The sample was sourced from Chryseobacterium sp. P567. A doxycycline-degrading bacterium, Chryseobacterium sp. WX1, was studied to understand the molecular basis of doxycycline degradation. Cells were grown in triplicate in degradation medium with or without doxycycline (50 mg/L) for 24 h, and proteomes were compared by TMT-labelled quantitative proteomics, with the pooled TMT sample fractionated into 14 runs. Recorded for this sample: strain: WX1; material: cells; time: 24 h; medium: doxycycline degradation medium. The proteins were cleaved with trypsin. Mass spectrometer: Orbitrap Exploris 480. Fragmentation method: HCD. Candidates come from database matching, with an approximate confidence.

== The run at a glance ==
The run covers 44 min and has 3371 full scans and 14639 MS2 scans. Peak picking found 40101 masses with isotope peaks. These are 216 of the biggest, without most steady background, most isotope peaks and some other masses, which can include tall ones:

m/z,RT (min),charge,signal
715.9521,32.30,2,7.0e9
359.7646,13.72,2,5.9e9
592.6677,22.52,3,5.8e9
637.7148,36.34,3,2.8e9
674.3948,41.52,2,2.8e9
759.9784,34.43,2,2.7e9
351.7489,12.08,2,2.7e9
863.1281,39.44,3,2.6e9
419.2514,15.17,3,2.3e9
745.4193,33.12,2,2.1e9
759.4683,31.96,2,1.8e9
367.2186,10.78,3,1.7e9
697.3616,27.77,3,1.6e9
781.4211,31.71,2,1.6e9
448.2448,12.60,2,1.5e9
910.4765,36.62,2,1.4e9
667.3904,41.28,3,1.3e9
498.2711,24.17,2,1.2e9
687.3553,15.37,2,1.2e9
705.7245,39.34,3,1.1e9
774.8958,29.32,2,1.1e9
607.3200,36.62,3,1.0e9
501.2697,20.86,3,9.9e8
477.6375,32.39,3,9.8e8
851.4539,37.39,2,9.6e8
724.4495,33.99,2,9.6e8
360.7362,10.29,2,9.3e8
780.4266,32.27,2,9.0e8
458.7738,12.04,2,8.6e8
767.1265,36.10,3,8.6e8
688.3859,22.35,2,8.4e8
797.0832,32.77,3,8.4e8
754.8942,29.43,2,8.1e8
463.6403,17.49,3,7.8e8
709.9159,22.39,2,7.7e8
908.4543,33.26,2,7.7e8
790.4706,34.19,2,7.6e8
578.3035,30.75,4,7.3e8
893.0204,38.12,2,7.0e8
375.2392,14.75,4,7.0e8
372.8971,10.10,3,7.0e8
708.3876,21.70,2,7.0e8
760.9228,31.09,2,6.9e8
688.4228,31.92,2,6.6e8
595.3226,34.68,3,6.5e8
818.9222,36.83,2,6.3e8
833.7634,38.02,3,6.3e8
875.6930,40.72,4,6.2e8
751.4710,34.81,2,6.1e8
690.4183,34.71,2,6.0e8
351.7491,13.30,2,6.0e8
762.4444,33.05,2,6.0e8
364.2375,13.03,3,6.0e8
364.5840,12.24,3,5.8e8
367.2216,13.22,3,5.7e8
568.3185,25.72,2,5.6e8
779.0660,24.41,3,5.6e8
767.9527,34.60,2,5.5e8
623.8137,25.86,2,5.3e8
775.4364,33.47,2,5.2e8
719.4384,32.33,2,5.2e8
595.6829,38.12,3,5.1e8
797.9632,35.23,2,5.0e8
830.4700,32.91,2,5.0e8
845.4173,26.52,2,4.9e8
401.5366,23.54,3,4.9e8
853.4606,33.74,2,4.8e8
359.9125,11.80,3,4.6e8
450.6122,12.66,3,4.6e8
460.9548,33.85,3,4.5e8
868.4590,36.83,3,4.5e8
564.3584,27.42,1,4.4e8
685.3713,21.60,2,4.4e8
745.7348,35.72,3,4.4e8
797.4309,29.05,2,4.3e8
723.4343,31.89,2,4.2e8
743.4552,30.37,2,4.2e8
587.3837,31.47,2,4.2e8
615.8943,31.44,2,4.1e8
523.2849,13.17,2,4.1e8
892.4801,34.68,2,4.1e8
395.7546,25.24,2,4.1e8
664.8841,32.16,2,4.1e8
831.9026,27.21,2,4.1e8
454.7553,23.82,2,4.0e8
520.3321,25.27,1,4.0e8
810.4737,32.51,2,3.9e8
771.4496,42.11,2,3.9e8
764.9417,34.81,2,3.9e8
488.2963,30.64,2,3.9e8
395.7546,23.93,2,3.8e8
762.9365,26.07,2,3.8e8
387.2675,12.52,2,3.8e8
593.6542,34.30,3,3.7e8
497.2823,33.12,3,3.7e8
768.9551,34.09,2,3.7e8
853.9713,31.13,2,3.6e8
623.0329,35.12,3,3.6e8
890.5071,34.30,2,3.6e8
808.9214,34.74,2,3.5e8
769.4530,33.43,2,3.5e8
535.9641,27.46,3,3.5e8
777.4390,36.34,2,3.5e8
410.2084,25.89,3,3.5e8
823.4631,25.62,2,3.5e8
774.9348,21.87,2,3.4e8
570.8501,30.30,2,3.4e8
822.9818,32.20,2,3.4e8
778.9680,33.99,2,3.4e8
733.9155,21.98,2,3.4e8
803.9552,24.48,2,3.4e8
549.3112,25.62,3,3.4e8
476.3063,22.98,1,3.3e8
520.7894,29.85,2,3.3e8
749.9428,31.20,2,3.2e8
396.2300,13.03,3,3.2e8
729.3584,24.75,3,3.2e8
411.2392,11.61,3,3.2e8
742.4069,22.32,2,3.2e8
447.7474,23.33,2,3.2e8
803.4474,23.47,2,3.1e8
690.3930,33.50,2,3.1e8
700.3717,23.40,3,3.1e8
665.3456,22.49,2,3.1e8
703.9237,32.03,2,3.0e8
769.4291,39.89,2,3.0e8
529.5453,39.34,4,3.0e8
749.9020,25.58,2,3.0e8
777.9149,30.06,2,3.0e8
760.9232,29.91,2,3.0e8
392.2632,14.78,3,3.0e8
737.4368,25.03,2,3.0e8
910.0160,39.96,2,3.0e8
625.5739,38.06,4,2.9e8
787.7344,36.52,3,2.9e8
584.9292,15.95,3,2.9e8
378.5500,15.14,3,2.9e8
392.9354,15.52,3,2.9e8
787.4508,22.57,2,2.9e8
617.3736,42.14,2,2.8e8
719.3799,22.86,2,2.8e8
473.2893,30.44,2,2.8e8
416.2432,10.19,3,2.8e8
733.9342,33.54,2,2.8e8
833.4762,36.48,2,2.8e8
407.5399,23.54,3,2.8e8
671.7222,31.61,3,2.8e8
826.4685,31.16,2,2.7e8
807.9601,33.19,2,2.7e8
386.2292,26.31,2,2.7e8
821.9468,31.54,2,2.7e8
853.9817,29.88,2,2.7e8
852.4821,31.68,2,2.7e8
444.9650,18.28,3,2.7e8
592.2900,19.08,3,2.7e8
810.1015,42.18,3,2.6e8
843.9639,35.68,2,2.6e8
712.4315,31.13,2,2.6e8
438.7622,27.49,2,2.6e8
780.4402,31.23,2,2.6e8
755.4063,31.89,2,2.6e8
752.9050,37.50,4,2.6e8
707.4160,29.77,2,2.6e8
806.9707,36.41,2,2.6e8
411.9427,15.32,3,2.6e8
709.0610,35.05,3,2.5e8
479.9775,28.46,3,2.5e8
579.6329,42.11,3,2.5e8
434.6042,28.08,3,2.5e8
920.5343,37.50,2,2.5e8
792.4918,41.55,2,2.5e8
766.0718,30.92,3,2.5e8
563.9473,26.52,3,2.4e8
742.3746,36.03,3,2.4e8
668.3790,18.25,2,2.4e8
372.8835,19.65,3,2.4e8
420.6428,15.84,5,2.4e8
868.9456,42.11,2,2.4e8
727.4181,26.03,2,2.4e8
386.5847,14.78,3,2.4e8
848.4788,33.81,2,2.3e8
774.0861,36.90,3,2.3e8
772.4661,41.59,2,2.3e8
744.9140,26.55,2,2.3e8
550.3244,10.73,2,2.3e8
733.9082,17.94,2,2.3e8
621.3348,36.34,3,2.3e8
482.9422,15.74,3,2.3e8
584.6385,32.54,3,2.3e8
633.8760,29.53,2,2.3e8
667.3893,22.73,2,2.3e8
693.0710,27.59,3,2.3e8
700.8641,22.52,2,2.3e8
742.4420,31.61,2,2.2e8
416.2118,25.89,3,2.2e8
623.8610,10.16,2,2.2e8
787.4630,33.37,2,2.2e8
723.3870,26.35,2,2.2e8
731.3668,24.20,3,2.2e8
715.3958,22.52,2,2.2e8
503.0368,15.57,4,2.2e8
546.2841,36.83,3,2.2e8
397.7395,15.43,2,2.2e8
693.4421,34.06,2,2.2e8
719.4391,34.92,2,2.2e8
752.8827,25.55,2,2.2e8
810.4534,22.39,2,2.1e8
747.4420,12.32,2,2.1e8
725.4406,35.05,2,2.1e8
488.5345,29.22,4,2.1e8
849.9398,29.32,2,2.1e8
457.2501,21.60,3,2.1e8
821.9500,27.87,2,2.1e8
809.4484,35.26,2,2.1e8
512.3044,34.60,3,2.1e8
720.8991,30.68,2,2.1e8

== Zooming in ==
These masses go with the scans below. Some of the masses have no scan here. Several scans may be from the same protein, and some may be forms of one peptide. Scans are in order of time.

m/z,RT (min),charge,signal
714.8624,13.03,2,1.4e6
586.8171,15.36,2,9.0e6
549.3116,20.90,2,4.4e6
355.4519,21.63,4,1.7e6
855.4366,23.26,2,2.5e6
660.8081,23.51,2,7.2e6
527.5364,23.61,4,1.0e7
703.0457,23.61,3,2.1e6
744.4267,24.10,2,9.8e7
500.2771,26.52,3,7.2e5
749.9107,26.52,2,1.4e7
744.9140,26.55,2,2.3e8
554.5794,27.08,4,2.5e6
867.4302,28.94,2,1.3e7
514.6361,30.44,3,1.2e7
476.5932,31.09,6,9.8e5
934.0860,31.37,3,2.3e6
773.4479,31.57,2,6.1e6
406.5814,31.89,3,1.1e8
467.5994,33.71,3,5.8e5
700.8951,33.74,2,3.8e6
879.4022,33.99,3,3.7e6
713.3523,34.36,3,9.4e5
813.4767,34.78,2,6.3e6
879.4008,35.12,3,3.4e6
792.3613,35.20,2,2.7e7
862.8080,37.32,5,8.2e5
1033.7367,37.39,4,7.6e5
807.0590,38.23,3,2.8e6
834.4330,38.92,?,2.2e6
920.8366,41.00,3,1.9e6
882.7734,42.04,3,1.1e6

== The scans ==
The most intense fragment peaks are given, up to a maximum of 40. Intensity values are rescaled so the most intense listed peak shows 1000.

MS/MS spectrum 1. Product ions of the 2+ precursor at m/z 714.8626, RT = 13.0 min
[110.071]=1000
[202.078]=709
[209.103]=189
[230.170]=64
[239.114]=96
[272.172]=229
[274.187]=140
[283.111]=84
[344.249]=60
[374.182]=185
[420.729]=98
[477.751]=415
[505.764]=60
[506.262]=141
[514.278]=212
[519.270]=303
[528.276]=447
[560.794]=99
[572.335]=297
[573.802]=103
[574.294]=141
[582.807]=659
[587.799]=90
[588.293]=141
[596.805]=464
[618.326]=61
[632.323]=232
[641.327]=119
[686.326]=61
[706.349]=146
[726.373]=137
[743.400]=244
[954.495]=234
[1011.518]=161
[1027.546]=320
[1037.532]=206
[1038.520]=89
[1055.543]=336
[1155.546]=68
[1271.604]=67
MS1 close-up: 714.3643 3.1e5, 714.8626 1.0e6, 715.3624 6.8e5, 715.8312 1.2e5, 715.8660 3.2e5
Candidate: (tmt)-RADGNPNTHAF (confident)
Protein: Aconitate hydratase A (AOB46_09485, A0A0N0ZYA3, Chryseobacterium indologenes)
Fragment assignments: H immonium = 110.071, b9(2+) = 596.805, b8(2+) = 528.276, b7(2+) = 477.751, b8 = 1055.543, a8 = 1027.546, b8-H2O(2+) = 519.270, b3 = 572.335, b5 = 743.400, b7 = 954.495, b10(2+) = 632.323, b8-H2O = 1037.532, HA internal = 209.103, y3 = 374.182, parent-NH3(2+) = 706.349, b9-NH3(2+) = 588.293, b5-NH3 = 726.373, b6(2+) = 420.729, TH internal = 239.114, b9-H2O(2+) = 587.799, b8-NH3 = 1038.520, whole tag = 230.170, y6 = 686.326

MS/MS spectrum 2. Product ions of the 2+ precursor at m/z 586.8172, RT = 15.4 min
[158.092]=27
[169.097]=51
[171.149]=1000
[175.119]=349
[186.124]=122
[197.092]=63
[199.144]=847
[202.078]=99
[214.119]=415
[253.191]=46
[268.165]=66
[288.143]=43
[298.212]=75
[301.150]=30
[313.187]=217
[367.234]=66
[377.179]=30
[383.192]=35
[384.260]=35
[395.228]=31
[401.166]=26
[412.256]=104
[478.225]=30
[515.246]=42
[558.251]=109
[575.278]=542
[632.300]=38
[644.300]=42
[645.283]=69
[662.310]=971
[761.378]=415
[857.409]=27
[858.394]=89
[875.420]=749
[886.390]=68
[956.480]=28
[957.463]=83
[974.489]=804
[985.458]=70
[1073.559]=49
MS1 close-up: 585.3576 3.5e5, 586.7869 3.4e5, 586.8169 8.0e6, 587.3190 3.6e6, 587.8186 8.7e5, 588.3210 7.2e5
Candidate: VVVNVSPTSDR (confident)
Protein: Aconitate hydratase A (AOB46_09485, A0A0N0ZYA3, Chryseobacterium indologenes)
Fragment assignments: a2 = 171.149, y6 = 662.310, b2 = 199.144, y9 = 974.489, y8 = 875.420, y5 = 575.278, VN internal = 214.119, y7 = 761.378, y1 = 175.119, VVN internal = 313.187, VN-CO internal = 186.124, y5-NH3 = 558.251, b4 = 412.256, y8-NH3 = 858.394, y9-NH3 = 957.463, b3 = 298.212, y6-NH3 = 645.283, y10 = 1073.559, y5(2+) = 288.143, y6-H2O = 644.300, a4 = 384.260, b4-NH3 = 395.228, y4 = 478.225, y3 = 377.179, NVS internal = 301.150, y9-H2O = 956.480, y8-H2O = 857.409, y1-NH3 = 158.092, PTSD internal = 401.166

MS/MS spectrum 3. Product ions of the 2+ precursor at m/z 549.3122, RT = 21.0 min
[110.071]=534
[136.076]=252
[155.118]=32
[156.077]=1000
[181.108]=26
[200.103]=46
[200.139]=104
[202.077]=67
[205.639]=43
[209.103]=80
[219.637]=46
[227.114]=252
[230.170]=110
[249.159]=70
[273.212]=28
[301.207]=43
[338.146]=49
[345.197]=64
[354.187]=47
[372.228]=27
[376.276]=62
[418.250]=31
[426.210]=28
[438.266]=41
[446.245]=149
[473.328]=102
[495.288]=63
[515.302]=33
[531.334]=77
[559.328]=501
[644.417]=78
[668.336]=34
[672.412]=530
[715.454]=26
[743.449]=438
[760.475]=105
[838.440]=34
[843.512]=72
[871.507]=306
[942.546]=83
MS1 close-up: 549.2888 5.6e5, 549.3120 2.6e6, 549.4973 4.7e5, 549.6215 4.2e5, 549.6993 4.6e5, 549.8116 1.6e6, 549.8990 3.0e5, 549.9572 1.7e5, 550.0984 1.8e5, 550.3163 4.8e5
Candidate: (tmt)-DTLIAQAH (confident)
Protein: M23ase beta-sheet core domain-containing protein (EU348_16550, A0A411DQR3, Chryseobacterium indologenes)
Fragment assignments: y1 = 156.077, H immonium = 110.071, b4 = 672.412, b3 = 559.328, b5 = 743.449, b6 = 871.507, y2 = 227.114, b2 = 446.245, whole tag = 230.170, b7 = 942.546, y2-H2O = 209.103, a4 = 644.417, a3 = 531.334, a6 = 843.512, b1 = 345.197, y3-NH3 = 338.146, AQ internal = 200.103, a2 = 418.250, y4 = 426.210, a5 = 715.454

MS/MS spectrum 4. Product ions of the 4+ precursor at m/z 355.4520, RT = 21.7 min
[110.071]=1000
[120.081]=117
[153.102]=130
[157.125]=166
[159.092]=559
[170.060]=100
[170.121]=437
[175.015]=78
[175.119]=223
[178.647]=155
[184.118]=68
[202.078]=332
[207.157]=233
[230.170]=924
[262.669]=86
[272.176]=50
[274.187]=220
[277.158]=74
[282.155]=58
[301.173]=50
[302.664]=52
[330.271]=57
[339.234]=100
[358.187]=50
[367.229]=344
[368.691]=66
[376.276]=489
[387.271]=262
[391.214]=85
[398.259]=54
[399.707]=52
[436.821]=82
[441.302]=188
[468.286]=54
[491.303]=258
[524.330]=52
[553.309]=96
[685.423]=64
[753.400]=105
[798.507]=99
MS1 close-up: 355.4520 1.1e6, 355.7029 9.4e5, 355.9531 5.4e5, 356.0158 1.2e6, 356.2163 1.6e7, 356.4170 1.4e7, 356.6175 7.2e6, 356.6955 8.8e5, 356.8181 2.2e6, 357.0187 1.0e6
Candidate: (tmt)-HWIDNHLVR (confident)
Protein: Phosphoheptose isomerase (EU348_09220, A0A411DLV9, Chryseobacterium indologenes)
Fragment assignments: H immonium = 110.071, whole tag = 230.170, W immonium = 159.092, b1 = 367.229, y3 = 387.271, y1 = 175.119, y2 = 274.187, y6 = 753.400, a1 = 339.234, b2 = 553.309, y4(2+) = 262.669, b4(2+) = 391.214, b2(2+) = 277.158, b1(2+) = 184.118, y6-NH3(2+) = 368.691, y4 = 524.330

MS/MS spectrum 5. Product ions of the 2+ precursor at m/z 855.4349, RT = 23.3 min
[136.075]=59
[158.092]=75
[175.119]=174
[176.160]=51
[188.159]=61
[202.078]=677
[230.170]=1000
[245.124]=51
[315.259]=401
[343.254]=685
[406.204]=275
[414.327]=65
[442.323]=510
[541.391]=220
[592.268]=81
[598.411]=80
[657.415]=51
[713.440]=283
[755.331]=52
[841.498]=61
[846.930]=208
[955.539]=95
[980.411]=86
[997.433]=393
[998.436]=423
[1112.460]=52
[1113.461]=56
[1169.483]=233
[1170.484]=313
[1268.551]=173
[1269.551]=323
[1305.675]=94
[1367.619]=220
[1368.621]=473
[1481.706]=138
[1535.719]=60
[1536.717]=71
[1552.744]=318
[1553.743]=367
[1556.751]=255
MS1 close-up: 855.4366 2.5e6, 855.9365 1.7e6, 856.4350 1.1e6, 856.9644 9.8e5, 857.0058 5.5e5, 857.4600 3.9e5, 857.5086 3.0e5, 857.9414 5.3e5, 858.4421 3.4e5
Candidate: (tmt)-IVVGDQNYGEGSSR (confident)
Protein: Aconitate hydratase A (AOB46_09485, A0A0N0ZYA3, Chryseobacterium indologenes)
Fragment assignments: whole tag = 230.170, b1 = 343.254, b2 = 442.323, y9 13C = 998.436, a1 = 315.259, y9 = 997.433, y11 13C = 1170.484, b5 = 713.440, y4 = 406.204, y11 = 1169.483, b3 = 541.391, y13 = 1367.619, parent-NH3(2+) = 846.930, y1 = 175.119, y12 = 1268.551, b7 = 955.539, y9-NH3 = 980.411, y6 = 592.268, b4 = 598.411, y1-NH3 = 158.092, a2 = 414.327, b6 = 841.498, Y immonium = 136.075, y10 13C = 1113.461, y10 = 1112.460, y7 = 755.331, y2-NH3 = 245.124

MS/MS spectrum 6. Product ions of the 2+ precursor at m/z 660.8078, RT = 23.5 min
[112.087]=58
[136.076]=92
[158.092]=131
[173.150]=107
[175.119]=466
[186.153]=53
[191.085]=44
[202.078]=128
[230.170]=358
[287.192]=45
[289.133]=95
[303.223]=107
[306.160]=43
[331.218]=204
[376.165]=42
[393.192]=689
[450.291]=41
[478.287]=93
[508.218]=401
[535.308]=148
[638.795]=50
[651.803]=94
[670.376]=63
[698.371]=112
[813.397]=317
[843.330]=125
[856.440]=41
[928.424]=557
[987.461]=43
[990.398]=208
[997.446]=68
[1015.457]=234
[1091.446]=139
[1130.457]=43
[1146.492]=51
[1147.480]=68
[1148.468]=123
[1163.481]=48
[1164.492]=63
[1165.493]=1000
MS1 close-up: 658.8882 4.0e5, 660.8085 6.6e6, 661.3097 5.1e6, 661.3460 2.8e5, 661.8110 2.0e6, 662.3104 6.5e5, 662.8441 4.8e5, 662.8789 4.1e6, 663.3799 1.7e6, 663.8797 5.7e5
Candidate: (tmt)-TFGYDDSMR (confident)
Protein: Aconitate hydratase A (AOB46_09485, A0A0N0ZYA3, Chryseobacterium indologenes)
Fragment assignments: y3 = 393.192, b6 = 928.424, y1 = 175.119, y4 = 508.218, whole tag = 230.170, b5 = 813.397, b7 = 1015.457, y8 = 990.398, b1 = 331.218, b3 = 535.308, y1-NH3 = 158.092, y7 = 843.330, b4 = 698.371, a1 = 303.223, y2-NH3 = 289.133, parent-H2O(2+) = 651.803, b2 = 478.287, Y immonium = 136.076, b7-H2O = 997.446, a4 = 670.376, R-NH3 immonium = 112.087, b8 = 1146.492, a7 = 987.461, y2 = 306.160, y3-NH3 = 376.165, a2 = 450.291

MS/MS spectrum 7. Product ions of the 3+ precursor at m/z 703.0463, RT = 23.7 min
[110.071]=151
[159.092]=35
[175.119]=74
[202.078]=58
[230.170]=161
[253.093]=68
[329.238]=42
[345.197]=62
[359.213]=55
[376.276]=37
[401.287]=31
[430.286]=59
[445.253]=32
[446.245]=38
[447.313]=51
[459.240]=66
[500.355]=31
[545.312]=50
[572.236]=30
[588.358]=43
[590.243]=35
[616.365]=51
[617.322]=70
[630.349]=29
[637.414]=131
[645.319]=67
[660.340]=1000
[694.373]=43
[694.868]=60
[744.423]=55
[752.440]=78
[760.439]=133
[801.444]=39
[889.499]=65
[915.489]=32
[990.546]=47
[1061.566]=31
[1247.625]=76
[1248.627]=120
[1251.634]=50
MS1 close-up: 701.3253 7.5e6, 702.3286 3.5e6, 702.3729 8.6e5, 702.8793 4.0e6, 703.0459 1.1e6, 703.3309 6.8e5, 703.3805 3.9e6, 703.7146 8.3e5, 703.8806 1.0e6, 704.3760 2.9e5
Candidate: (tmt)-VTWQGNTTTHDHVILR (confident)
Protein: Outer membrane protein assembly factor BamA (bamA, A0A411DNP8, Chryseobacterium indologenes)
Fragment assignments: whole tag = 230.170, H immonium = 110.071, y5 = 637.414, y6 = 752.440, y1 = 175.119, y7 = 889.499, b2 = 430.286, b4 = 744.423, b3 = 616.365, y8 = 990.546, b1 = 329.238, b5 = 801.444, W immonium = 159.092, b6 = 915.489, y7(2+) = 445.253, y3 = 401.287, y4 = 500.355

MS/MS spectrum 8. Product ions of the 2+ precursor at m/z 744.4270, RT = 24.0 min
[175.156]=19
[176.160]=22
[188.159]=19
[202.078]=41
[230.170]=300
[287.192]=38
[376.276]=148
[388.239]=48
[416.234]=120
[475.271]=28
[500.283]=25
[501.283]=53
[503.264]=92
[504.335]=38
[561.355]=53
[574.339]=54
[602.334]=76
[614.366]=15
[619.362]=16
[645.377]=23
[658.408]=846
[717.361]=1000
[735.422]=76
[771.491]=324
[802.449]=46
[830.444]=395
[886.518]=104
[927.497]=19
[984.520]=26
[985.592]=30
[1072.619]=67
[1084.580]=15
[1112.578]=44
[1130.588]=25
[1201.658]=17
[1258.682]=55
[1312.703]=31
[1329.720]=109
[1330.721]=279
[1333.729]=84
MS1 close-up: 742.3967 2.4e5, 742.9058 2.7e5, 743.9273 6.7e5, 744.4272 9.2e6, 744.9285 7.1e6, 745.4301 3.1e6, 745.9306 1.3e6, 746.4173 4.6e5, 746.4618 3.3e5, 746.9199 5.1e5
Candidate: (tmt)-GESVDIPGQK(tmt) (confident)
Protein: Outer membrane protein assembly factor BamA (bamA, A0A411DNP8, Chryseobacterium indologenes)
Fragment assignments: b5 = 717.361, y4 = 658.408, b6 = 830.444, y5 = 771.491, whole tag = 230.170, y1 = 376.276, b2 = 416.234, y6 = 886.518, b3 = 503.264, parent-H2O(2+) = 735.422, b4 = 602.334, y8 = 1072.619, a4 = 574.339, y3 = 561.355, a2 = 388.239, a6 = 802.449, b9 = 1112.578, b1 = 287.192, y2 = 504.335, y7 = 985.592, a3 = 475.271, b8 = 984.520, b7 = 927.497, y9 = 1201.658, a9 = 1084.580

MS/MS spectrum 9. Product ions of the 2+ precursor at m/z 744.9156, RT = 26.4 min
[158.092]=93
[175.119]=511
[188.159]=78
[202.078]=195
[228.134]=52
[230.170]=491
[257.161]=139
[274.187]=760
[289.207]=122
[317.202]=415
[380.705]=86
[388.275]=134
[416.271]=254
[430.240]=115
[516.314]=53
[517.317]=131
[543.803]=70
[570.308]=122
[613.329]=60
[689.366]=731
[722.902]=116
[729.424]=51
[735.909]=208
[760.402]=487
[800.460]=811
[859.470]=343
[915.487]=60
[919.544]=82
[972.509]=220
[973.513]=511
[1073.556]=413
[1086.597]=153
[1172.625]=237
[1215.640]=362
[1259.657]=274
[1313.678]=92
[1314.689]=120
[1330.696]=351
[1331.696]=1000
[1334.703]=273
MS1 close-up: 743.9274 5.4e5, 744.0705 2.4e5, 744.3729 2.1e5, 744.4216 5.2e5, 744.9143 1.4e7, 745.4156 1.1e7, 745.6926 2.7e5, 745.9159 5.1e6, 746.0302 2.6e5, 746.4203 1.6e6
Candidate: unassigned

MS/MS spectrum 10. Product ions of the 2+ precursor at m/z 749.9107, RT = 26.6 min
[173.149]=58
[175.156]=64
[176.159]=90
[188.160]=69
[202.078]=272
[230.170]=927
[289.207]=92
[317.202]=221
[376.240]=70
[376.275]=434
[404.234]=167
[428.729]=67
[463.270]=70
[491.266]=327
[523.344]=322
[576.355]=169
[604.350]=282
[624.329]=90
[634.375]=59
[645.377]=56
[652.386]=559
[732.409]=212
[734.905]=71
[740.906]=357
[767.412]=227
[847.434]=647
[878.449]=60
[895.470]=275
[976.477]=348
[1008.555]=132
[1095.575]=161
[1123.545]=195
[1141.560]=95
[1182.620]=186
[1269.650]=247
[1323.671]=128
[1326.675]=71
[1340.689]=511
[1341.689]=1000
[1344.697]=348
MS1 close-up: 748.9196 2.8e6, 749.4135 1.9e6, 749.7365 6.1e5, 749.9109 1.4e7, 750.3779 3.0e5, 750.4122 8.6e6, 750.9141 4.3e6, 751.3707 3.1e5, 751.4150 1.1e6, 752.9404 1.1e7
Candidate: (tmt)-SSSIQDEFK(tmt) (confident)
Protein: Legionella secretion system protein D (EU348_01320, A0A411DHK2, Chryseobacterium indologenes)
Fragment assignments: whole tag = 230.170, b6 = 847.434, y3 = 652.386, y1 = 376.275, parent-H2O(2+) = 740.906, b7 = 976.477, b3 = 491.266, y2 = 523.344, b4 = 604.350, y5 = 895.470, y4 = 767.412, b1 = 317.202, b5 = 732.409, b8 = 1123.545, y8 = 1182.620, a4 = 576.355, b2 = 404.234, y6 = 1008.555, a1 = 289.207, a2 = 376.240, a3 = 463.270, y5-NH3 = 878.449, y3-H2O = 634.375

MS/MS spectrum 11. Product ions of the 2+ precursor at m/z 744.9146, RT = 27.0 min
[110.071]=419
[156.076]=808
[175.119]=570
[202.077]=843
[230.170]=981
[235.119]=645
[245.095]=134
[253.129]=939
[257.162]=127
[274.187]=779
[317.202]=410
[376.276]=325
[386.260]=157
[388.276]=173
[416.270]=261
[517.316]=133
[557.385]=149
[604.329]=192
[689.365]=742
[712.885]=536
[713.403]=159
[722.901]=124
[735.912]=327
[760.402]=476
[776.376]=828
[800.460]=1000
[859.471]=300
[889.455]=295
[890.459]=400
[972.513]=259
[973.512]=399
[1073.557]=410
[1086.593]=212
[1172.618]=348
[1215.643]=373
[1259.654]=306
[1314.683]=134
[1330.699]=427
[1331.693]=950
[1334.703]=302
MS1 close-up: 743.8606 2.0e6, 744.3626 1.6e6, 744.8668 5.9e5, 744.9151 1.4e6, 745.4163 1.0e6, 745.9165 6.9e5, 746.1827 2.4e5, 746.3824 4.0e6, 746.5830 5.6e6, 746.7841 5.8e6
Candidate: no reliable match

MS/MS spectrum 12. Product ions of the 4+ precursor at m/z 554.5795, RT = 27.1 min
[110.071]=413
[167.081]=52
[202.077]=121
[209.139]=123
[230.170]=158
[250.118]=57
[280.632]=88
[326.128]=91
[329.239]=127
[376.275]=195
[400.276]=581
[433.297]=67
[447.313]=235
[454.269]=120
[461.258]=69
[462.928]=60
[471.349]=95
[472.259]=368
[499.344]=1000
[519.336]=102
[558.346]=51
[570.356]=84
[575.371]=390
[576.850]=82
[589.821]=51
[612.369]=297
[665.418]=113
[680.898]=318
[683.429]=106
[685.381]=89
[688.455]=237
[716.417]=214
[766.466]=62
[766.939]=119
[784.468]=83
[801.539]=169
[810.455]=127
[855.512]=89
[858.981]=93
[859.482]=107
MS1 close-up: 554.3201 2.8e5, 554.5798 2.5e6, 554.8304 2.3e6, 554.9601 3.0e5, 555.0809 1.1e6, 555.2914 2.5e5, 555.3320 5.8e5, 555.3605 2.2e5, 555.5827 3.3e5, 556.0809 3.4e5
Candidate: (tmt)-VAVPSTAHADHLIQAK(tmt)V (confident)
Protein: Aconitate hydratase A (AOB46_09485, A0A0N0ZYA3, Chryseobacterium indologenes)
Fragment assignments: b3 = 499.344, b2 = 400.276, H immonium = 110.071, y10(2+) = 680.898, y9(2+) = 612.369, y11(2+) = 716.417, whole tag = 230.170, y13(2+) = 810.455, b1 = 329.239, y10(3+) = 454.269, y12(2+) = 766.939, b5-H2O = 665.418, y14(2+) 13C = 859.482, b5 = 683.429, y7(2+) = 519.336, a3 = 471.349, y14(2+) = 858.981, b7 = 855.512, y8(2+) = 576.850, b6-H2O = 766.466, b10(2+) = 589.821

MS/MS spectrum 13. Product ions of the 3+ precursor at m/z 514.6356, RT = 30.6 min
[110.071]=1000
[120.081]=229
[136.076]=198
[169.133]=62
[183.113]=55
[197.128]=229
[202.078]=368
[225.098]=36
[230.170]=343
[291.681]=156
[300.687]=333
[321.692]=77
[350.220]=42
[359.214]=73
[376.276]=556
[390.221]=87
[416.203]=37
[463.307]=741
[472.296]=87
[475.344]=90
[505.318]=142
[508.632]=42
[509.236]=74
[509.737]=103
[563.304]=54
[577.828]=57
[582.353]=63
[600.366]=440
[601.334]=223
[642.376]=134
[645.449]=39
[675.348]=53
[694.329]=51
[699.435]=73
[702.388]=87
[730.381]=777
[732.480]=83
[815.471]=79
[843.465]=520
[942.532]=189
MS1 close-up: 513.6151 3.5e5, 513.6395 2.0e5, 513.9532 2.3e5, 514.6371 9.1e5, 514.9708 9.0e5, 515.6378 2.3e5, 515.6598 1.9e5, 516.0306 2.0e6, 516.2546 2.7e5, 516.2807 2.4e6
Candidate: (tmt)-ELEELVHSK(tmt) (confident)
Protein: DNA-directed RNA polymerase subunit alpha (rpoA, A0A411DNM4, Chryseobacterium indologenes)
Fragment assignments: H immonium = 110.071, b4 = 730.381, y2 = 463.307, y1 = 376.276, b5 = 843.465, y3 = 600.366, whole tag = 230.170, y3(2+) = 300.687, b3 = 601.334, b6 = 942.532, y3-H2O(2+) = 291.681, b2 = 472.296, a4 = 702.388, a5 = 815.471, y4 = 699.435, b1 = 359.214, y3-H2O = 582.353, y4(2+) = 350.220, parent-H2O(3+) = 508.632, HS internal = 225.098

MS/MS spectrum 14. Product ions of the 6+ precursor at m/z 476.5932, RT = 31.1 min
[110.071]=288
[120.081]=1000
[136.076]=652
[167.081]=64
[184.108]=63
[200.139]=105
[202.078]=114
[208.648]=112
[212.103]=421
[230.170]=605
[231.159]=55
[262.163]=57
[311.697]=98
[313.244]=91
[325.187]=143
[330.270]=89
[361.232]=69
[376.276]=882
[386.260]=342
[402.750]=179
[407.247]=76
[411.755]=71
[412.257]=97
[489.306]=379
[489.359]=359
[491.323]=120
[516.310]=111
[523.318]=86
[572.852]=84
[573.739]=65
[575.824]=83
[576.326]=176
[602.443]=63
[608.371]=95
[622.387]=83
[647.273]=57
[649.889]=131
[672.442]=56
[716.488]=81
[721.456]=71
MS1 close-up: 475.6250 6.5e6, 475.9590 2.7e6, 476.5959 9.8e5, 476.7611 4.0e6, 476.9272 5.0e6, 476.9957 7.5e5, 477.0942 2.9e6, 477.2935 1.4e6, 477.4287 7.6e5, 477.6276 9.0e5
Candidate: MK(tmt)PNIFFTADHHFGHENIIK(tmt) (probable)
Protein: Metallophosphoesterase family protein (CRDW_34270, A0ABM8KAI7, Chryseobacterium gambrini)
Fragment assignments: F immonium = 120.081, y1 = 376.276, whole tag = 230.170, PN internal = 212.103, b2 = 489.306, y2 = 489.359, H immonium = 110.071, PNI internal = 325.187, y4 = 716.488, b5(2+) = 407.247, y3 = 602.443, PN-CO internal = 184.108

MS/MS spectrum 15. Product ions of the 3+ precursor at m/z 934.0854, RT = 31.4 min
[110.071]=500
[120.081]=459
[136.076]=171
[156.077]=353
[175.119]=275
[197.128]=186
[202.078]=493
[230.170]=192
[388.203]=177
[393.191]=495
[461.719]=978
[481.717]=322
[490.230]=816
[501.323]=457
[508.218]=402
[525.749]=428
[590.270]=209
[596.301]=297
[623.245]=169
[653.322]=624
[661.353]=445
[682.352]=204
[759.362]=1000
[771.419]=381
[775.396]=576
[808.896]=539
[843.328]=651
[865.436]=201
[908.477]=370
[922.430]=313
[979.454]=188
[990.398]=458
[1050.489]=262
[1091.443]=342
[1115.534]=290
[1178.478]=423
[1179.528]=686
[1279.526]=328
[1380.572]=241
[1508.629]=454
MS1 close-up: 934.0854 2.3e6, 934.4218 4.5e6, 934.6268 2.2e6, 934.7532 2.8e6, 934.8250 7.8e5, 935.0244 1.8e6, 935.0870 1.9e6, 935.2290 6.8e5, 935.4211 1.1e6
Compared with scan 6, the neutral mass is about 1479.63 Da heavier. The peaks in common include that scan's y1, y3, y4, y7 and y8.
Candidate: (tmt)-GTIC(cam)NM(ox)GAEIGATTSTFGYDDSMR (confident)
Protein: Aconitate hydratase A (AOB46_09485, A0A0N0ZYA3, Chryseobacterium indologenes)
Fragment assignments: b9 = 1179.528, y7 = 843.328, b5 = 775.396, y3 = 393.191, F immonium = 120.081, y8 = 990.398, b3 = 501.323, y14 = 1508.629, b4 = 661.353, y10 = 1178.478, y4 = 508.218, y9 = 1091.443, y11 = 1279.526, b6 = 922.430, b9-CH4SO = 1115.534, y1 = 175.119, b8 = 1050.489, y12 = 1380.572, whole tag = 230.170, b7 = 979.454, Y immonium = 136.076, y5 = 623.245

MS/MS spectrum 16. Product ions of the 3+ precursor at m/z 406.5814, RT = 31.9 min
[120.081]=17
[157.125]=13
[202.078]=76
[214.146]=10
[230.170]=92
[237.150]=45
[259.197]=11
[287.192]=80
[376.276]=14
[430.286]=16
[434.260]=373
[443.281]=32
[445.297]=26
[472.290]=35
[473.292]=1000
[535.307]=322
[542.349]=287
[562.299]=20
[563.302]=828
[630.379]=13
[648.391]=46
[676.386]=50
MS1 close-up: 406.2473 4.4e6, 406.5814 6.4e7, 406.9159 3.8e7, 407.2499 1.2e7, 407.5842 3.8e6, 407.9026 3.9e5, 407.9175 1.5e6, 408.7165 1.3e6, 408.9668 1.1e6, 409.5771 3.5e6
Candidate: (tmt)-GFELPS(-h2o)K(tmt) (probable)
Protein: a variant or close relative of Aconitate hydratase A (AOB46_09485, A0A0N0ZYA3, Chryseobacterium indologenes)
Fragment assignments: b3 = 563.302, b2 = 434.260, a3 = 535.307, y3 = 542.349, whole tag = 230.170, b1 = 287.192, b4 = 676.386, a4 = 648.391, y2 = 445.297, F immonium = 120.081, y1 = 376.276, a1 = 259.197, y2-H2O(2+) = 214.146

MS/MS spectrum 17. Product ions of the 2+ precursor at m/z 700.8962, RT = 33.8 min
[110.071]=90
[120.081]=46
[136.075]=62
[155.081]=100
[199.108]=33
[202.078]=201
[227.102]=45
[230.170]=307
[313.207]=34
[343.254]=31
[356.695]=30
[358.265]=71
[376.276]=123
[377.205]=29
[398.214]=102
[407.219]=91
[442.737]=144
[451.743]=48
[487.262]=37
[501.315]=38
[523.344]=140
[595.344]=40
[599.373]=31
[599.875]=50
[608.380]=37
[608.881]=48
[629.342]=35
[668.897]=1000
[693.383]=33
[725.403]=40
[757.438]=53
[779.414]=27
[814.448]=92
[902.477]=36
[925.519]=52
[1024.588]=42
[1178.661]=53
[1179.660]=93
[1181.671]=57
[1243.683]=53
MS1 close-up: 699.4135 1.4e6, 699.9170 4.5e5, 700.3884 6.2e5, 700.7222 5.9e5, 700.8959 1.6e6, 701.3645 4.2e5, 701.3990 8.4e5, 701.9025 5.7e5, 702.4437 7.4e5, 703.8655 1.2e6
Candidate: (tmt)-M(ox)VSLSDFK(tmt) (probable)
Protein: Redoxin (AOB46_14665, A0A0N0IVK5, Chryseobacterium indologenes)
Fragment assignments: parent-CH4SO(2+) = 668.897, whole tag = 230.170, y2 = 523.344, y1 = 376.276, b6-CH4SO = 814.448, y1-H2O = 358.265, y6 = 925.519, F immonium = 120.081, y7 = 1024.588, y4 = 725.403, b1 = 377.205

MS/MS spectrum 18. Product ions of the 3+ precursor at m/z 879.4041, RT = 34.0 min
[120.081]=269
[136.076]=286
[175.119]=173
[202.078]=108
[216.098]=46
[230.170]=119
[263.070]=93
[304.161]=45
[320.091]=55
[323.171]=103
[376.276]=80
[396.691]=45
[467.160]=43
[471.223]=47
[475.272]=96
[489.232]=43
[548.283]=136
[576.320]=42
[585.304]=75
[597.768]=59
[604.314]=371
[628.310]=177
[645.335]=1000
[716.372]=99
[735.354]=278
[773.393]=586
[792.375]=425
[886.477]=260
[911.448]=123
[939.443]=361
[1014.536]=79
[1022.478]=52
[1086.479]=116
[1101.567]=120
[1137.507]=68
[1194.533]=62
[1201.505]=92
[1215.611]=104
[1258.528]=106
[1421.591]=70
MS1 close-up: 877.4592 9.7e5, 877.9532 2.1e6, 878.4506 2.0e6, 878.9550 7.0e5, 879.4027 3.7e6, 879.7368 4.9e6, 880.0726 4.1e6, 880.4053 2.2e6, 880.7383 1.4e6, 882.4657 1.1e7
Candidate: (tmt)-SSAEMGFM(ox)DGYNSQLGAPPFER (confident)
Protein: Outer membrane protein assembly factor BamA (bamA, A0A411DNP8, Chryseobacterium indologenes)
Fragment assignments: y5 = 645.335, y7 = 773.393, b6 = 792.375, b4 = 604.314, b7 = 939.443, Y immonium = 136.076, b5 = 735.354, F immonium = 120.081, y8 = 886.477, y5-NH3 = 628.310, y1 = 175.119, y4 = 548.283, a7 = 911.448, y10 = 1101.567, whole tag = 230.170, b8 = 1086.479, b10 = 1258.528, y11 = 1215.611, y5(2+) = 323.171, y6 = 716.372, b3 = 475.272, M(ox)D internal = 263.070, b9 = 1201.505, y9 = 1014.536, b11 = 1421.591, b9-CH4SO = 1137.507, b10-CH4SO = 1194.533, M(ox)DG internal = 320.091, b8-CH4SO = 1022.478, PPFE internal = 471.223, SQ internal = 216.098, y2 = 304.161, GFM(ox)D internal = 467.160, a4 = 576.320

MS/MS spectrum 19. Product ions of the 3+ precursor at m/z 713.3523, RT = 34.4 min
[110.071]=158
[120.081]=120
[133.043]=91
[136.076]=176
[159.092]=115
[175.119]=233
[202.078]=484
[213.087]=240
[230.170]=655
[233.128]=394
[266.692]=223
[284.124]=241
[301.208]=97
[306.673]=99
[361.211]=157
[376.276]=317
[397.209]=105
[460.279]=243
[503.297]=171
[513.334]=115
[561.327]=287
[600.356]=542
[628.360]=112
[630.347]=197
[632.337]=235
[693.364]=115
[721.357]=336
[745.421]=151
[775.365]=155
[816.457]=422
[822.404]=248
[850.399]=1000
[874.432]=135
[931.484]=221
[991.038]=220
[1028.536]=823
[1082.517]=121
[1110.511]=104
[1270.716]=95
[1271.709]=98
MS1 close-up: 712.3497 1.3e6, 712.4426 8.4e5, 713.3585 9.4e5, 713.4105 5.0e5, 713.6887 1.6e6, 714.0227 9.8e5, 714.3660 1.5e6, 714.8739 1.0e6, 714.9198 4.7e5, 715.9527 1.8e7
Candidate: (tmt)-MVTC(cam)EPYPDALETINR (confident)
Protein: Phosphoheptose isomerase (EU348_09220, A0A411DLV9, Chryseobacterium indologenes)
Fragment assignments: b5 = 850.399, y9 = 1028.536, whole tag = 230.170, y7 = 816.457, b4 = 721.357, b3 = 561.327, a5 = 822.404, b2 = 460.279, PDA internal = 284.124, PD internal = 213.087, y5 = 632.337, y1 = 175.119, y8 = 931.484, Y immonium = 136.076, y4 = 503.297, b1 = 361.211, y6 = 745.421, a7 = 1082.517, a4 = 693.364, PDAL internal = 397.209, b7 = 1110.511, C(cam) immonium = 133.043

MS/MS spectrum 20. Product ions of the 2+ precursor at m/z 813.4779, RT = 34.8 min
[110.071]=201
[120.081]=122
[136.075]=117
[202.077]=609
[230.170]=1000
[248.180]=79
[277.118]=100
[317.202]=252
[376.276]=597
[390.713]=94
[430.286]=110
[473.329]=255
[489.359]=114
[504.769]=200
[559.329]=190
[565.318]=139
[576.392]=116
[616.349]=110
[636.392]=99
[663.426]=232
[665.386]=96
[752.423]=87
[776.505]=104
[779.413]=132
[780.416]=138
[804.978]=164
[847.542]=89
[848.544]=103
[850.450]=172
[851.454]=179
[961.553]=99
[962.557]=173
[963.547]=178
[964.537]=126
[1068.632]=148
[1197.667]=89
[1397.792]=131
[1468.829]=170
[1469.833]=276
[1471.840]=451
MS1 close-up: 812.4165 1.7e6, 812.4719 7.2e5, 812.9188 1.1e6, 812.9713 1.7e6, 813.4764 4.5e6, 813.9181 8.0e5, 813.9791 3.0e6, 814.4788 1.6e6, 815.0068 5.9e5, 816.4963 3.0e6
Candidate: (tmt)-SLEGYAISSIK(tmt) (confident)
Protein: DNA-directed RNA polymerase subunit alpha (rpoA, A0A411DNM4, Chryseobacterium indologenes)
Fragment assignments: whole tag = 230.170, y1 = 376.276, b1 = 317.202, y4 = 663.426, b3 = 559.329, b6 13C = 851.454, b6 = 850.450, b5 = 779.413, Y immonium = 136.075, y3 = 576.392, y2 = 489.359, b2 = 430.286, b4 = 616.349, y5 = 776.505, y6 = 847.542

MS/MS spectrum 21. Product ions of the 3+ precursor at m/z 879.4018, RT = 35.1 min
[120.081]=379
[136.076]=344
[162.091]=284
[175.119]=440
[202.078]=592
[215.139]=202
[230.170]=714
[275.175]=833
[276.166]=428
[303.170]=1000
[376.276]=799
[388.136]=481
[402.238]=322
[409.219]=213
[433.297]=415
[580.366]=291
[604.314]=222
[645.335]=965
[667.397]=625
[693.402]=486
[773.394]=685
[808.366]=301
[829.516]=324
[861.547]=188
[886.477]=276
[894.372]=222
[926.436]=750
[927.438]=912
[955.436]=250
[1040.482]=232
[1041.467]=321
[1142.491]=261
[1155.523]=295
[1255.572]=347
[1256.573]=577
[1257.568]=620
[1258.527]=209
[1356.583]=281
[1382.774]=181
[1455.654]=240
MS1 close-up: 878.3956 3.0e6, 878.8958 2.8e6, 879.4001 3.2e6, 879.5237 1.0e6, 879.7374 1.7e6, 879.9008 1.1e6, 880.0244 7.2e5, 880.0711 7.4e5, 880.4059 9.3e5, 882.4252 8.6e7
The same precursor as scan 18. A modification may sit on another residue here, which would move the fragments between the two sites. The peaks in common include that scan's b4, b10, y1, y5, y7 and y8.
Candidate: (tmt)-SSAEM(ox)GFMDGYNSQLGAPPFER (probable)
Protein: Outer membrane protein assembly factor BamA (bamA, A0A411DNP8, Chryseobacterium indologenes)
Fragment assignments: y5 = 645.335, a7 = 927.438, whole tag = 230.170, y7 = 773.394, y1 = 175.119, F immonium = 120.081, Y immonium = 136.076, b6 = 808.366, y8 = 886.477, b7 = 955.436, b4 = 604.314, b10 = 1258.527

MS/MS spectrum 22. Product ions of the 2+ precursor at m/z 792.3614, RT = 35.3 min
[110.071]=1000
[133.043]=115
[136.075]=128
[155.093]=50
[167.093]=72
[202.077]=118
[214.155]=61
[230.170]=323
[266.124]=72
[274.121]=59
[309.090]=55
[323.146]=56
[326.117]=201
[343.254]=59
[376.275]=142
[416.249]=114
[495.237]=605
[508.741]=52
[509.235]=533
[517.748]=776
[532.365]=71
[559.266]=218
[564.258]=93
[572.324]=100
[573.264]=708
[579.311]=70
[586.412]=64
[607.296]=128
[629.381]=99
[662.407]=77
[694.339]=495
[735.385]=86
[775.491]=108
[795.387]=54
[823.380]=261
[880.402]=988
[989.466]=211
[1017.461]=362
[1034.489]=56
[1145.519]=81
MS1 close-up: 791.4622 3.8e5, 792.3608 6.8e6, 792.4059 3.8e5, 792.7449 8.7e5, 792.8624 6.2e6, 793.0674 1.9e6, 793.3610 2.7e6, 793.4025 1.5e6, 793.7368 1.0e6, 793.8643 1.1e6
Candidate: (tmt)-WYDEGHQIC(cam)F (confident)
Protein: Phosphoheptose isomerase (EU348_09220, A0A411DLV9, Chryseobacterium indologenes)
Fragment assignments: H immonium = 110.071, b5 = 880.402, b7(2+) = 573.264, b6(2+) = 509.235, b3 = 694.339, b6 = 1017.461, whole tag = 230.170, b4 = 823.380, a6 = 989.466, y2 = 326.117, Y immonium = 136.075, C(cam) immonium = 133.043, b1 = 416.249, b7-H2O(2+) = 564.258, b7 = 1145.519, HQ internal = 266.124, b2 = 579.311, IC(cam) internal = 274.121, GHQ internal = 323.146, a4 = 795.387

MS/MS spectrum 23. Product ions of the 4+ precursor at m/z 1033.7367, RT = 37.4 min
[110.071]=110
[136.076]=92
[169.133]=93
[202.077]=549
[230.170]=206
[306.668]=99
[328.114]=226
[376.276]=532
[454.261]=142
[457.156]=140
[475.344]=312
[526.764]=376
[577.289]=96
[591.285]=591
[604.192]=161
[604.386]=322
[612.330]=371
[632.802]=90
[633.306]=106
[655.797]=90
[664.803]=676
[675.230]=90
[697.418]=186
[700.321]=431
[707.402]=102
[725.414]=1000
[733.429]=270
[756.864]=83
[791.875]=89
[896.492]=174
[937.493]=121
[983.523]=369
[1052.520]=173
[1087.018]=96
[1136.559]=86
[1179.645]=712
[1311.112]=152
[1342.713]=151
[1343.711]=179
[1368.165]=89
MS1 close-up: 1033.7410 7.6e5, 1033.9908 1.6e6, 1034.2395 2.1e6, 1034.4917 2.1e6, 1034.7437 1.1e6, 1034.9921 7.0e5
Candidate: (tmt)-SHGTLPDDEM(ox)ALSFDVGVDC(cam)HNFYPVSYEEVK(tmt) (confident)
Protein: Metallophosphoesterase family protein (CRDW_34270, A0ABM8KAI7, Chryseobacterium gambrini)
Fragment assignments: b5 = 725.414, y8 = 1179.645, b10(2+) = 664.803, b9(2+) = 591.285, y1 = 376.276, b11(2+) = 700.321, b8(2+) = 526.764, b4 = 612.330, y6 = 983.523, y3 = 604.386, y2 = 475.344, y4 = 733.429, PDD internal = 328.114, whole tag = 230.170, a5 = 697.418, y9 13C = 1343.711, y5 = 896.492, b8 = 1052.520, PDDEM(ox) internal = 604.192, y9 = 1342.713, b2 = 454.261, PDDE internal = 457.156, b7 = 937.493, H immonium = 110.071, b5-H2O = 707.402, b4(2+) = 306.668, Y immonium = 136.076, PDDEM(ox)A internal = 675.230, b10-H2O(2+) = 655.797, b12(2+) = 756.864

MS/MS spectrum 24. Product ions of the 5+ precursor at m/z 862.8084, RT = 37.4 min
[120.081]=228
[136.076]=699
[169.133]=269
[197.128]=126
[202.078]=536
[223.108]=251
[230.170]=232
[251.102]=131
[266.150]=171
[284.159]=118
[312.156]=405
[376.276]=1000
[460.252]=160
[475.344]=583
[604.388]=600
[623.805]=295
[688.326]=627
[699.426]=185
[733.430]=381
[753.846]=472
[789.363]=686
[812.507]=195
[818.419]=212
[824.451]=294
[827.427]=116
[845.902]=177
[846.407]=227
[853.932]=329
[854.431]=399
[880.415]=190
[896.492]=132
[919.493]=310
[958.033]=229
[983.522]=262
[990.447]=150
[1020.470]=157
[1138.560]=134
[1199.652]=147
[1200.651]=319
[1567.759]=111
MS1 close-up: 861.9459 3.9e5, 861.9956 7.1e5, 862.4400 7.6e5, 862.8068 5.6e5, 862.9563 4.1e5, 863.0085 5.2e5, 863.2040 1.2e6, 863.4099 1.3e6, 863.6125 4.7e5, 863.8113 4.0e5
Against scan 23, this peptide measures about 178.09 Da heavier. Recurring here: scan 23's y1, y2, y3, y4, y5 and y6. Shifted by that mass, divided by the ion's charge: scan 23's b10(2+) to 753.846 (b12(2+) here), b11(2+) to 789.363 (b13(2+) here), b12(2+) to 845.902 (b14(2+) here).
Candidate: (tmt)-GHSHGTLPDDEMALSFDVGVDC(cam)HNFYPVSYEEVK(tmt) (probable)
Protein: Metallophosphoesterase family protein (CRDW_34270, A0ABM8KAI7, Chryseobacterium gambrini)
Fragment assignments: y1 = 376.276, Y immonium = 136.076, b13(2+) = 789.363, b11(2+) = 688.326, y3 = 604.388, y2 = 475.344, b12(2+) = 753.846, y4 = 733.430, b7 = 919.493, b10(2+) = 623.805, PV-CO internal = 169.133, y6 = 983.522, SY-CO internal = 223.108, whole tag = 230.170, F immonium = 120.081, b14(2+) 13C = 846.407, b15-H2O(2+) = 880.415, b14(2+) = 845.902, PVS-H2O internal = 266.150, b7(2+) = 460.252, b17(2+) = 1020.470, y5 = 896.492, SY internal = 251.102, PV internal = 197.128, PVS internal = 284.159

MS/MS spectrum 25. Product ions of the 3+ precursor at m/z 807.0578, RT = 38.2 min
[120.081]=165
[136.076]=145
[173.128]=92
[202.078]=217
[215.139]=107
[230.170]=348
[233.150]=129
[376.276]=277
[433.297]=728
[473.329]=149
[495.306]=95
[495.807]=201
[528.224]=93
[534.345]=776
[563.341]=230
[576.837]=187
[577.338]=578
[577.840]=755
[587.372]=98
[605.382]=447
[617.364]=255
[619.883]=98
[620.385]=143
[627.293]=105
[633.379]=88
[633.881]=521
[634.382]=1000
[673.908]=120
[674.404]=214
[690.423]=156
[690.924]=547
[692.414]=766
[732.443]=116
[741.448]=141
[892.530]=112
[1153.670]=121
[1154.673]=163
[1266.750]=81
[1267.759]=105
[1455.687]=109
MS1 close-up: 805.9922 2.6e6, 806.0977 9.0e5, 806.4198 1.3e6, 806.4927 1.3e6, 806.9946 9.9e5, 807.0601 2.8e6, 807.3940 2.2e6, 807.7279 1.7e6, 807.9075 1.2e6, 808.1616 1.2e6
Candidate: GGTGC(cam)IVEYFGEGAESLSATGK(tmt) (probable)
Protein: Aconitate hydratase A (AOB46_09485, A0A0N0ZYA3, Chryseobacterium indologenes)
Fragment assignments: y3 = 534.345, y5 = 692.414, y2 = 433.297, y4 = 605.382, whole tag = 230.170, y1 = 376.276, y5-H2O = 674.404, F immonium = 120.081, Y immonium = 136.076, y7 = 892.530, b7-H2O = 627.293, y4-H2O = 587.372, b6-H2O = 528.224

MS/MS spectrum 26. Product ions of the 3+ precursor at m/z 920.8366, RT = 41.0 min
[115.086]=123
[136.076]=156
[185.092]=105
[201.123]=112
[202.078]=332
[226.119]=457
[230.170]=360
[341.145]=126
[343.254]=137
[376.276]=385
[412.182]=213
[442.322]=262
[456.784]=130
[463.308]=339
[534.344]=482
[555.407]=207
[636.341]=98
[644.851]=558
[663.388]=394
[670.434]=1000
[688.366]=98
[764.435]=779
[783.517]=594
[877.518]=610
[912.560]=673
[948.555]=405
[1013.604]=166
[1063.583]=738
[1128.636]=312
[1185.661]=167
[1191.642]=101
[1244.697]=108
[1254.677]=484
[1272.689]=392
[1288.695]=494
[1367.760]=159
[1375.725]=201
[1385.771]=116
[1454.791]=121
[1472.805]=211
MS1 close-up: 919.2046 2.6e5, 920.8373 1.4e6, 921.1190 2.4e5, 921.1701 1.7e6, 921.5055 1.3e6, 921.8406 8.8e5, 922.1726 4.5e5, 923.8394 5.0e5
Candidate: (tmt)-LVLDIETDGSISPQN(deam)ALTEASK(tmt) (confident)
Protein: DNA-directed RNA polymerase subunit alpha (rpoA, A0A411DNM4, Chryseobacterium indologenes)
Fragment assignments: b4 = 670.434, y5 = 764.435, y8 = 1063.583, b6 = 912.560, y6 = 877.518, b5 = 783.517, y10(2+) = 644.851, y10 = 1288.695, b10-H2O = 1254.677, y3 = 534.344, PQ internal = 226.119, y7 = 948.555, y4 = 663.388, b10 = 1272.689, y1 = 376.276, whole tag = 230.170, y2 = 463.308, b8 = 1128.636, b2 = 442.322, PQN(deam)A internal = 412.182, b12 = 1472.805, b3 = 555.407, y11 = 1375.725, b9 = 1185.661, b7 = 1013.604, b11-H2O = 1367.760, b1 = 343.254, PQN(deam) internal = 341.145, b12-H2O = 1454.791, b11 = 1385.771, SI internal = 201.123, a10 = 1244.697, SP internal = 185.092, y9 = 1191.642, y10-NH3(2+) = 636.341, y11(2+) = 688.366

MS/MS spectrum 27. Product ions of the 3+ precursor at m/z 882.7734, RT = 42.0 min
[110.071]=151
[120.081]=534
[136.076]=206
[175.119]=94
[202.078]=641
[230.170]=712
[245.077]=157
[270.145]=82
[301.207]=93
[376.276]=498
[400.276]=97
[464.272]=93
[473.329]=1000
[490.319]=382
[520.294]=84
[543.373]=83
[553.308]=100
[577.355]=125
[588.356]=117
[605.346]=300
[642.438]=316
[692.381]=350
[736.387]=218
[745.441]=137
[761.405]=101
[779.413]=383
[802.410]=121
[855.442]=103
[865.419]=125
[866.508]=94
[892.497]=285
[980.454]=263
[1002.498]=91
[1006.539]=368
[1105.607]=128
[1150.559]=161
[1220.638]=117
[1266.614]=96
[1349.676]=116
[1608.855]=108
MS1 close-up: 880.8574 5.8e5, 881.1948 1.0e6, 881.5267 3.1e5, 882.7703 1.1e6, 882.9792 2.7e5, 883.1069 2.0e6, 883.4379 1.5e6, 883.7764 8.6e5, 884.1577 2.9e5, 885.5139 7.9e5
Candidate: (tmt)-YALDSLNVDEFGLDEMDNK(tmt) (confident)
Protein: Holliday junction branch migration complex subunit RuvB (ruvB, A0A0N0IUI6, Chryseobacterium indologenes)
Fragment assignments: whole tag = 230.170, F immonium = 120.081, y1 = 376.276, b5 = 779.413, y2 = 490.319, b7 = 1006.539, b4 = 692.381, y3 = 605.346, b6 = 892.497, y6 = 980.454, y4 = 736.387, Y immonium = 136.076, y8 = 1150.559, DE internal = 245.077, b8 = 1105.607, b3 = 577.355, b9 = 1220.638, b10 = 1349.676, b5-H2O = 761.405, b2 = 464.272

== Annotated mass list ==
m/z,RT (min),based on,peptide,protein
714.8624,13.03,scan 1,(tmt)-RADGNPNTHAF,Aconitate hydratase A (A0A0N0ZYA3)
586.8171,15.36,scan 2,VVVNVSPTSDR,Aconitate hydratase A (A0A0N0ZYA3)
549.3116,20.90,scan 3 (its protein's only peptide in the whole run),(tmt)-DTLIAQAH,M23ase beta-sheet core domain-containing protein (A0A411DQR3) (rests on one peptide)
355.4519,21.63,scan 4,(tmt)-HWIDNHLVR,Phosphoheptose isomerase (A0A411DLV9)
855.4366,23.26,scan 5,(tmt)-IVVGDQNYGEGSSR,Aconitate hydratase A (A0A0N0ZYA3)
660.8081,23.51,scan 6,(tmt)-TFGYDDSMR,Aconitate hydratase A (A0A0N0ZYA3)
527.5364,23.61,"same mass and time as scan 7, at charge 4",(tmt)-VTWQGNTTTHDHVILR,bamA
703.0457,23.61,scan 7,(tmt)-VTWQGNTTTHDHVILR,bamA
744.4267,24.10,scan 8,(tmt)-GESVDIPGQK(tmt),bamA
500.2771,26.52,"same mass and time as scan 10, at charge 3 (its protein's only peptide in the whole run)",(tmt)-SSSIQDEFK(tmt),Legionella secretion system protein D (A0A411DHK2) (rests on one peptide)
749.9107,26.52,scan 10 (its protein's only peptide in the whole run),(tmt)-SSSIQDEFK(tmt),Legionella secretion system protein D (A0A411DHK2) (rests on one peptide)
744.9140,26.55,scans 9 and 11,not assigned,-
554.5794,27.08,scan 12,(tmt)-VAVPSTAHADHLIQAK(tmt)V,Aconitate hydratase A (A0A0N0ZYA3)
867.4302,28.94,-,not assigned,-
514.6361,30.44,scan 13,(tmt)-ELEELVHSK(tmt),rpoA
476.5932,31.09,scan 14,MK(tmt)PNIFFTADHHFGHENIIK(tmt),Metallophosphoesterase family protein (A0ABM8KAI7)
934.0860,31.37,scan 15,(tmt)-GTIC(cam)NM(ox)GAEIGATTSTFGYDDSMR,Aconitate hydratase A (A0A0N0ZYA3)
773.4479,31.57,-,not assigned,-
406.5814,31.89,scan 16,(tmt)-GFELPS(-h2o)K(tmt),a variant or close relative of Aconitate hydratase A (A0A0N0ZYA3)
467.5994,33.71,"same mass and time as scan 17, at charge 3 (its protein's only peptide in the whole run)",(tmt)-M(ox)VSLSDFK(tmt),Redoxin (A0A0N0IVK5) (rests on one peptide)
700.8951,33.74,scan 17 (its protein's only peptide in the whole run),(tmt)-M(ox)VSLSDFK(tmt),Redoxin (A0A0N0IVK5) (rests on one peptide)
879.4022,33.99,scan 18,(tmt)-SSAEMGFM(ox)DGYNSQLGAPPFER,bamA
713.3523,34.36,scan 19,(tmt)-MVTC(cam)EPYPDALETINR,Phosphoheptose isomerase (A0A411DLV9)
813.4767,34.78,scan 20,(tmt)-SLEGYAISSIK(tmt),rpoA
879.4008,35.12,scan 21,(tmt)-SSAEM(ox)GFMDGYNSQLGAPPFER,bamA
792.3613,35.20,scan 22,(tmt)-WYDEGHQIC(cam)F,Phosphoheptose isomerase (A0A411DLV9)
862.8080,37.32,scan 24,(tmt)-GHSHGTLPDDEMALSFDVGVDC(cam)HNFYPVSYEEVK(tmt),Metallophosphoesterase family protein (A0ABM8KAI7)
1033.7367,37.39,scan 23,(tmt)-SHGTLPDDEM(ox)ALSFDVGVDC(cam)HNFYPVSYEEVK(tmt),Metallophosphoesterase family protein (A0ABM8KAI7)
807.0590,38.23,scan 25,GGTGC(cam)IVEYFGEGAESLSATGK(tmt),Aconitate hydratase A (A0A0N0ZYA3)
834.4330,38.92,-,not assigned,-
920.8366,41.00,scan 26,(tmt)-LVLDIETDGSISPQN(deam)ALTEASK(tmt),rpoA
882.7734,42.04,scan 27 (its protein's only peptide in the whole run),(tmt)-YALDSLNVDEFGLDEMDNK(tmt),ruvB (rests on one peptide)

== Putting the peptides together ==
- Scans 1, 2, 5, 6, 12, 15, 16 and 25: 8 peptides of Aconitate hydratase A (AOB46_09485, A0A0N0ZYA3, Chryseobacterium indologenes) or of its close relatives.
- Scans 4, 19 and 22: 3 peptides of Phosphoheptose isomerase (EU348_09220, A0A411DLV9, Chryseobacterium indologenes). These scans cover residues 40-65 and 102-110 of its 136 residues.
- Scans 7, 8, 18 and 21: 3 peptides of Outer membrane protein assembly factor BamA (bamA, A0A411DNP8, Chryseobacterium indologenes). These scans cover residues 69-78, 388-403 and 688-709 of its 844 residues.
- Scans 13, 20 and 26: 3 peptides of DNA-directed RNA polymerase subunit alpha (rpoA, A0A411DNM4, Chryseobacterium indologenes). These scans cover residues 48-58, 198-219 and 306-314 of its 331 residues.
- Scans 14, 23 and 24: 3 peptides of Metallophosphoesterase family protein (CRDW_34270, A0ABM8KAI7, Chryseobacterium gambrini). These scans cover residues 1-20 and 138-171 of its 187 residues.